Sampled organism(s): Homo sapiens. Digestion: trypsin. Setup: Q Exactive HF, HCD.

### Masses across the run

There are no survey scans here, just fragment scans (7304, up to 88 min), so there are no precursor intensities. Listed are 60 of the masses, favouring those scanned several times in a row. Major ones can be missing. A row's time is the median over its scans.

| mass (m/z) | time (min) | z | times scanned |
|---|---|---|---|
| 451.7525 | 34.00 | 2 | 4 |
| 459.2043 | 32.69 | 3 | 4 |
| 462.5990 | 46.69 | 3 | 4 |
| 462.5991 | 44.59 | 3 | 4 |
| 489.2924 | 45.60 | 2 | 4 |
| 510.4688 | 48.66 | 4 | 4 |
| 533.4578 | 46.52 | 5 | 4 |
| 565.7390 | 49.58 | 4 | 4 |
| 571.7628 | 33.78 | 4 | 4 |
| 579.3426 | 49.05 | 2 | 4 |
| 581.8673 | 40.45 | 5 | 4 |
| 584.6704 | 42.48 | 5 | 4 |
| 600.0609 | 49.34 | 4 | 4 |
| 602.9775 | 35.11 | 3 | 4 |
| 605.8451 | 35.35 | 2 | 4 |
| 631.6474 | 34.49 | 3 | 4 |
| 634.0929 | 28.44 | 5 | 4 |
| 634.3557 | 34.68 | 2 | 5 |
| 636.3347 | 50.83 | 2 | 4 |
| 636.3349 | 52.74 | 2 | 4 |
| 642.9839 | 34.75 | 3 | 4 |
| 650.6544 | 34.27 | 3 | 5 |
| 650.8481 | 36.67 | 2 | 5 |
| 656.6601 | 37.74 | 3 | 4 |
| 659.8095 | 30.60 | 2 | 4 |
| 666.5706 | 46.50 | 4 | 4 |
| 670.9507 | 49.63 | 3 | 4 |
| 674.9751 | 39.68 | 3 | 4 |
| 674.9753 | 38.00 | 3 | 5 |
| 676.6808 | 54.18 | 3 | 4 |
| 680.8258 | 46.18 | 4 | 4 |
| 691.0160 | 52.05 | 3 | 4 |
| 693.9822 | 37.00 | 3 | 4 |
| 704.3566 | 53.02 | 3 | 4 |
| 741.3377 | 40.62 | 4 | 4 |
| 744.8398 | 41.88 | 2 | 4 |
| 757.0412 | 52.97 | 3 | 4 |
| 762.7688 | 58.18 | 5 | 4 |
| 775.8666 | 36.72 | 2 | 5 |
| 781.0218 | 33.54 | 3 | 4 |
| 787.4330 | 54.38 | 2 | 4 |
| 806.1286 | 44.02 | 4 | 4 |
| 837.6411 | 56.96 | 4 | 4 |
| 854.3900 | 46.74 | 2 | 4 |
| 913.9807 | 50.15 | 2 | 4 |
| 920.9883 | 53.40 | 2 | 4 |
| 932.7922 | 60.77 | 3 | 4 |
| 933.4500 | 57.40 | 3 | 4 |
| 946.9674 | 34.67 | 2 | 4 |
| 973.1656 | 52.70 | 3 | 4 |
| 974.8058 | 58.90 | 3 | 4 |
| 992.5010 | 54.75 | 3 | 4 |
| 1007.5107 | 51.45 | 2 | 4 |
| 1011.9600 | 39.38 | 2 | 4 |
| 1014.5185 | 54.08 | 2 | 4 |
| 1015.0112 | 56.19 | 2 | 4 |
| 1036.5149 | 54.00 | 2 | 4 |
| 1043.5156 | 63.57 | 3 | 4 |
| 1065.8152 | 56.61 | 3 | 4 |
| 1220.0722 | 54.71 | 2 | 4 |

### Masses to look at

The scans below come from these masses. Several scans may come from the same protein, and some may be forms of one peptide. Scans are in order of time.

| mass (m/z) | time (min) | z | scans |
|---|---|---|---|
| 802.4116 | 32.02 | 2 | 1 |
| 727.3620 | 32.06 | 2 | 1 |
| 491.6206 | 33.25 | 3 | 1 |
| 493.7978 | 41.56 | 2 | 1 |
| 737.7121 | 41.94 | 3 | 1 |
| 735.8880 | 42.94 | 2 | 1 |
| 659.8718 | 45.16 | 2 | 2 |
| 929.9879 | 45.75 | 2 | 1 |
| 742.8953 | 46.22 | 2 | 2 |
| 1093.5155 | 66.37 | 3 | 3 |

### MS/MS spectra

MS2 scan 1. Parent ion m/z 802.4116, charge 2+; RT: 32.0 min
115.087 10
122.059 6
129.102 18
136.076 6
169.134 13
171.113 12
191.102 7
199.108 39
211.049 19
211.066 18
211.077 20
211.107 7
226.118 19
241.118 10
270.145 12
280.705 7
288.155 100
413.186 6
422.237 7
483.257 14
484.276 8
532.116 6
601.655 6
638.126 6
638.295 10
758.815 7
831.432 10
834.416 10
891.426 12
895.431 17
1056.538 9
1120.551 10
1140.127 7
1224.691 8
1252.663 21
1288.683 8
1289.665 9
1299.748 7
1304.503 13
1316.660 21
Assigned peaks: 191.102 [y2]; 288.155 [y3]; 484.276 [y5]; 483.257 [b5]; 895.431 [b9]; 1120.551 [b11]; 1316.660 [b13]; 270.145 [y3-H2O]; 226.118 [b3-NH3]; 831.432 [b9-CH4SO]; 1252.663 [b13-CH4SO]; 413.186 [int. PPAM(ox)]; 422.237 [int. PQPV]; 638.295 [int. PPAM(ox)PQ]
Interpretation: GGKPE(me)PPAM(ox)PQPVPTA
Confidence: outside chance, 35%

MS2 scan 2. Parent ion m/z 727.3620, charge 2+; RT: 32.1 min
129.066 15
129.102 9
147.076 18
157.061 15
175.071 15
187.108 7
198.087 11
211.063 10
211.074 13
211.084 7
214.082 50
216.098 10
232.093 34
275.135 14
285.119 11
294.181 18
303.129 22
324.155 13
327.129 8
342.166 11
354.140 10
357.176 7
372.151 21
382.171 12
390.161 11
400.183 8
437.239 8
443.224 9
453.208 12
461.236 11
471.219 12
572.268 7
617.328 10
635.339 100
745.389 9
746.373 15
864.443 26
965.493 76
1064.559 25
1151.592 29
Assigned peaks: 294.181 [y2]; 437.239 [y3]; 635.339 [y5]; 864.443 [y7]; 965.493 [y8]; 1064.559 [y9]; 1151.592 [y10]; 175.071 [b2]; 232.093 [b3]; 303.129 [b4]; 390.161 [b5]; 129.102 [y1-H2O]; 617.328 [y5-H2O]; 745.389 [y6-H2O]; 746.373 [y6-NH3]; 157.061 [b2-H2O]; 214.082 [b3-H2O]; 285.119 [b4-H2O]; 372.151 [b5-H2O]; 471.219 [b6-H2O]; 572.268 [b7-H2O]; 147.076 [a2]; 275.135 [a4]; 129.066 [int. GA]; 187.108 [int. SV]; 198.087 [int. SGA-H2O]; 216.098 [int. SGA]; 324.155 [int. PTE(me)-H2O]; 342.166 [int. PTE(me)]
Interpretation: SSGASVTTQPTE(me)FK
Confidence: probable, 90%

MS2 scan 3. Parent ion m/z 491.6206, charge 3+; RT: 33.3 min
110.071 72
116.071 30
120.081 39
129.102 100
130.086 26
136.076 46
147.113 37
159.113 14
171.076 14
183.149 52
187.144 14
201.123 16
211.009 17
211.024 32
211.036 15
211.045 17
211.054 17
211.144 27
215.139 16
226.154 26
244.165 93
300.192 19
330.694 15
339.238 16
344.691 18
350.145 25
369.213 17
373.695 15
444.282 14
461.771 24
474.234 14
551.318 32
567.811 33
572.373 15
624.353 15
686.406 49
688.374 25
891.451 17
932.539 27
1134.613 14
Assigned peaks: 147.113 [y1]; 244.165 [y2]; 300.192 [y5++]; 686.406 [y6]; 461.771 [y8++]; 1134.613 [y10]; 567.811 [y10++]; 624.353 [y11++]; 226.154 [b2]; 339.238 [b3]; 551.318 [b5]; 688.374 [b6]; 344.691 [b6++]; 129.102 [y1-H2O]; 130.086 [y1-NH3]; 369.213 [y3-H2O]; 183.149 [int. PL-CO]; 201.123 [int. SI]; 211.144 [int. PL]; 350.145 [int. PDH]; 110.071 [imm H]
Interpretation: KPLPDHVSIVE(me)PK
Confidence: probable, 90%

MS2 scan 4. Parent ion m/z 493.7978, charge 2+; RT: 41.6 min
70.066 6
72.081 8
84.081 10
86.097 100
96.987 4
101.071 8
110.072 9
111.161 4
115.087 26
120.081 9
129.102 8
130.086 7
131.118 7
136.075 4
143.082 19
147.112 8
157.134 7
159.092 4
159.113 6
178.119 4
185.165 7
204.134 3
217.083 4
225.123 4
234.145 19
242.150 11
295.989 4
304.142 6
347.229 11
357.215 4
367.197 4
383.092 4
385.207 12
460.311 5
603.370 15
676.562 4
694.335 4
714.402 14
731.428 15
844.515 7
Assigned peaks: 147.112 [y1]; 234.145 [y2]; 347.229 [y3]; 460.311 [y4]; 603.370 [y5]; 731.428 [y6]; 844.515 [y7]; 143.082 [b2]; 129.102 [y1-H2O]; 130.086 [y1-NH3]; 714.402 [y6-NH3]; 357.215 [y6-H2O++]; 367.197 [b4-NH3]; 115.087 [a2]; 242.150 [int. LQ]; 385.207 [int. LQE(me)]; 84.081 [imm K-NH3]; 86.097 [imm L/I]; 101.071 [imm Q]
Interpretation: AALQE(me)LLSK
Confidence: probable, 90%

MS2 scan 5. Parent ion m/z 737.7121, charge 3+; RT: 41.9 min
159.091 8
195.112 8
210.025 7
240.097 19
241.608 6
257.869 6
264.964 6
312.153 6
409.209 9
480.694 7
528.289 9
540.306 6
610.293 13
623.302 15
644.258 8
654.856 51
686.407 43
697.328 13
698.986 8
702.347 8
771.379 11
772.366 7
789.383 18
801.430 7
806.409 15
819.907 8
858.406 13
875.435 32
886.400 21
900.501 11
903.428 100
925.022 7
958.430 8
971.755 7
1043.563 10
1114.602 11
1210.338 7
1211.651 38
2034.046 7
Assigned peaks: 686.407 [y6]; 801.430 [y7]; 900.501 [y8]; 1043.563 [y9]; 1114.602 [y10]; 1211.651 [y11]; 654.856 [y12++]; 528.289 [b5]; 702.347 [b7]; 789.383 [b8]; 903.428 [b9]; 771.379 [b8-H2O]; 772.366 [b8-NH3]; 886.400 [b9-NH3]; 875.435 [a9]; 195.112 [int. PP]; 312.153 [int. PAE(me)]; 409.209 [int. PPAE(me)]; 540.306 [int. PDTIL]; 623.302 [int. PPAE(me)VD]
Interpretation: RVNSASSSNPPAE(me)VDPDTILK
Confidence: probable, 90%

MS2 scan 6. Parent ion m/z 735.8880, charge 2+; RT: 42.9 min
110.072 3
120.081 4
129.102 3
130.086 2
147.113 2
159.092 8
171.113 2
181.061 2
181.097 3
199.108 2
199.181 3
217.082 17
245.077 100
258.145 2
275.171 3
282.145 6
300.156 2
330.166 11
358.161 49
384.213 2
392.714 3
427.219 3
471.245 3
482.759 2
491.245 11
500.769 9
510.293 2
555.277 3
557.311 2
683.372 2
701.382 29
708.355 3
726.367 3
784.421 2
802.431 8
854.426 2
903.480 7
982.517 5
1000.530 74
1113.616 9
Assigned peaks: 147.113 [y1]; 275.171 [y2]; 491.245 [y4]; 701.382 [y6]; 802.431 [y7]; 903.480 [y8]; 1000.530 [y9]; 500.769 [y9++]; 1113.616 [y10]; 557.311 [y10++]; 245.077 [b2]; 358.161 [b3]; 471.245 [b4]; 129.102 [y1-H2O]; 130.086 [y1-NH3]; 258.145 [y2-NH3]; 683.372 [y6-H2O]; 784.421 [y7-H2O]; 392.714 [y7-H2O++]; 982.517 [y9-H2O]; 217.082 [a2]; 330.166 [a3]; 171.113 [int. PT-CO]; 181.097 [int. PT-H2O]; 199.108 [int. PT]; 282.145 [int. PTT-H2O]; 300.156 [int. PTT]; 427.219 [int. PISE]; 510.293 [int. PTTPI]; 555.277 [int. PISEQ]
Interpretation: DEILPTTPISEQK
Confidence: secure, 99%

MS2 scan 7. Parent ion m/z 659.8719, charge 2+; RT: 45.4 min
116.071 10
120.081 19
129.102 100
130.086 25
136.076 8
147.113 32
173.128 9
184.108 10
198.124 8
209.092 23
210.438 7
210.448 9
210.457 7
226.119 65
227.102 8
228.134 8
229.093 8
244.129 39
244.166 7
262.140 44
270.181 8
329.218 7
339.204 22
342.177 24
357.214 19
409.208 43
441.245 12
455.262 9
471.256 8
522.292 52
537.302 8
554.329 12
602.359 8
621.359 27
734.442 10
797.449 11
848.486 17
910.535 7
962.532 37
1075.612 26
Assigned peaks: 147.113 [y1]; 262.140 [y2]; 409.208 [y3]; 522.292 [y4]; 621.359 [y5]; 734.442 [y6]; 848.486 [y7]; 962.532 [y8]; 1075.612 [y9]; 602.359 [y10++]; 244.129 [b2]; 357.214 [b3]; 471.256 [b4]; 797.449 [b7]; 910.535 [b8]; 129.102 [y1-H2O]; 130.086 [y1-NH3]; 226.119 [b2-H2O]; 227.102 [b2-NH3]; 339.204 [b3-H2O]; 329.218 [a3]; 228.134 [int. LN]; 229.093 [int. NN]; 342.177 [int. LNN]; 441.245 [int. NNLV]; 455.262 [int. LNNL]; 120.081 [imm F]
Interpretation: DKLNNLVLFDK
Confidence: secure, 99%

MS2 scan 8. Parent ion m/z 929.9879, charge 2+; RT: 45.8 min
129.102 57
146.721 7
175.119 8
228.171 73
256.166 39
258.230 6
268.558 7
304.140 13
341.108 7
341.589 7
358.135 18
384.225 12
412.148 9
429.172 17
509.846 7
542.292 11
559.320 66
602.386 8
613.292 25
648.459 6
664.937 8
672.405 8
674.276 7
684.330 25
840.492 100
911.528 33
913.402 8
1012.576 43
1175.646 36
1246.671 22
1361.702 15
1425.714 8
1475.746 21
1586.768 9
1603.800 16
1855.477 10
Assigned peaks: 175.119 [y1]; 559.320 [y5]; 672.405 [y6]; 840.492 [y8]; 911.528 [y9]; 1012.576 [y10]; 1175.646 [y11]; 1246.671 [y12]; 1361.702 [y13]; 1475.746 [y14]; 1603.800 [y15]; 256.166 [b2]; 384.225 [b3]; 613.292 [b5]; 684.330 [b6]; 542.292 [y5-NH3]; 1586.768 [y15-NH3]; 129.102 [a1]; 228.171 [a2]; 358.135 [int. QND]; 429.172 [int. QNDA]
Interpretation: (cam)-VVQNDAYTAPALPSSIR
Confidence: favoured, 70%

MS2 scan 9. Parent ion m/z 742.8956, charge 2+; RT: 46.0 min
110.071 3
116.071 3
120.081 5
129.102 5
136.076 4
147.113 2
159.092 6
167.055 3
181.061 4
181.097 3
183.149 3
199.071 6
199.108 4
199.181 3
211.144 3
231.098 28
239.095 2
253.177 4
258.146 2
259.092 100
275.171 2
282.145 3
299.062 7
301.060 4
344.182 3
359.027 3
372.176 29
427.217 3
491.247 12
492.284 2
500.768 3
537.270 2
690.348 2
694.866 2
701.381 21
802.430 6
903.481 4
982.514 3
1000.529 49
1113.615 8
Assigned peaks: nothing assigned
Interpretation: no peptide assigned

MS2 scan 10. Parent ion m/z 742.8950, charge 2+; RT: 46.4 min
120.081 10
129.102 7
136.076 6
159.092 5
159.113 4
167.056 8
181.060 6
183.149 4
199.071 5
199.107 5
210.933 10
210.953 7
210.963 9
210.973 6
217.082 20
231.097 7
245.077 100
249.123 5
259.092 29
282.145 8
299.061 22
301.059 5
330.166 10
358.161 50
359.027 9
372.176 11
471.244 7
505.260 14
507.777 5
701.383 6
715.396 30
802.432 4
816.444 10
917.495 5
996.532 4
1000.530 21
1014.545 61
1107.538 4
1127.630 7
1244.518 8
Against scan 6, this peptide measures about 14.01 Da heavier. The peaks in common include that scan's b2, b3 and b4. Moved by the same mass: scan 6's y4 to 505.260, y6 to 715.396, y7 to 816.444, y8 to 917.495, y9 to 1014.545.
Assigned peaks: 505.260 [y4]; 715.396 [y6]; 816.444 [y7]; 917.495 [y8]; 1014.545 [y9]; 507.777 [y9++]; 1127.630 [y10]; 245.077 [b2]; 358.161 [b3]; 471.244 [b4]; 129.102 [y1-H2O]; 996.532 [y9-H2O]; 217.082 [a2]; 330.166 [a3]; 199.107 [int. PT]; 231.097 [int. SE(me)]
Interpretation: DEILPTTPISE(me)QK
Confidence: probable, 85%

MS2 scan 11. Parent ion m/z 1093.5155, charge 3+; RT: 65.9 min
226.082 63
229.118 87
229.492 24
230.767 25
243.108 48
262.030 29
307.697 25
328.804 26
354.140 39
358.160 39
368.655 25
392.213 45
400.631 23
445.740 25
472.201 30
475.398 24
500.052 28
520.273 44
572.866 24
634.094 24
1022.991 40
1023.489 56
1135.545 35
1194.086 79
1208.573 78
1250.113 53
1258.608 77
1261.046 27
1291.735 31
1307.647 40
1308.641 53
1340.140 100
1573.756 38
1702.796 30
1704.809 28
Assigned peaks: 392.213 [y4]; 520.273 [y5]; 1208.573 [y12]; 1307.647 [y13]; 1573.756 [y15]; 1702.796 [y16]; 1022.991 [y19++]; 1194.086 [y22++]; 1258.608 [y23++]; 1340.140 [y24++]; 229.118 [b2]; 358.160 [b3]; 472.201 [b4]; 243.108 [int. NQ]; 1023.489 [y19++ isotope]; 1308.641 [y13 isotope]
Interpretation: DIENQYETQITQIEHEVSSSGQE(me)VQSSAK
Confidence: favoured, 80%

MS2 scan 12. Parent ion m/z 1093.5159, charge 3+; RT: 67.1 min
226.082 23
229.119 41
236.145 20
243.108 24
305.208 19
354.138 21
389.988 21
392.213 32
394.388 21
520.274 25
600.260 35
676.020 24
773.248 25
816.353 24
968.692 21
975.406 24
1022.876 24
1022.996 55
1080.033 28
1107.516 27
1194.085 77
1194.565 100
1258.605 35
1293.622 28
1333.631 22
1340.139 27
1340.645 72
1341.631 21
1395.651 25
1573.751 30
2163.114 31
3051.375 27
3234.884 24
Assigned peaks: 392.213 [y4]; 520.274 [y5]; 1107.516 [y11]; 1194.565 [y12]; 1293.622 [y13]; 1573.751 [y15]; 1022.996 [y19++]; 1194.085 [y22++]; 1258.605 [y23++]; 1340.139 [y24++]; 229.119 [b2]; 600.260 [b5]; 1395.651 [y25-NH3++]; 975.406 [b8-H2O]; 243.108 [int. NQ]; 1340.645 [y24++ isotope]
Interpretation: DIENQYETQITQIEHE(me)VSSSGQEVQSSAK
Confidence: outside chance, 30%
Competing matches: DIENQYETQITQIE(me)HEVSSSGQEVQSSAK (outside chance, 10%)
Too few site-determining ions to place the modification firmly.

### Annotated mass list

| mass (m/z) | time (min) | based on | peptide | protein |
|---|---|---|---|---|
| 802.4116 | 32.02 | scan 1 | GGKPE(me)PPAM(ox)PQPVPTA (only a guess) | RPS3, if the peptide is right |
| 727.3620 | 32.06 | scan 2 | SSGASVTTQPTE(me)FK | POLDIP3 |
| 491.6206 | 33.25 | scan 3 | KPLPDHVSIVE(me)PK | RPS3 |
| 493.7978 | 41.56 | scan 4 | AALQE(me)LLSK | RPS25 |
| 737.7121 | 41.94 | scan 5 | RVNSASSSNPPAE(me)VDPDTILK | POLDIP3 |
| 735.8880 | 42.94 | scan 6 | DEILPTTPISEQK | RPS3 |
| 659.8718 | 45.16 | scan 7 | DKLNNLVLFDK | RPS25 |
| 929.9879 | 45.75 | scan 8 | (cam)-VVQNDAYTAPALPSSIR (uncertain) | POLDIP3, if the peptide is right |
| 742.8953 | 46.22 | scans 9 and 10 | DEILPTTPISE(me)QK | RPS3 |
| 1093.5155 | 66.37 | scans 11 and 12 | DIENQYETQITQIEHEVSSSGQE(me)VQSSAK (uncertain) | KRT9 (or a close relative), a contaminant, if the peptide is right |

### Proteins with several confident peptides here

- Scans 2 and 5: 2 peptides of Polymerase delta-interacting protein 3 (POLDIP3, Q9BY77). These scans cover residues 380-400 and 405-418 of its 421 residues. Scan 8 may belong here too.
- Scans 3, 6 and 10: 2 peptides of Small ribosomal subunit protein uS3 (RPS3, P23396). These scans cover residues 202-227 of its 243 residues. Scan 1 may belong here too.
- Scans 4 and 7: 2 peptides of Small ribosomal subunit protein eS25 (RPS25, P62851). These scans cover residues 42-52 and 86-94 of its 125 residues.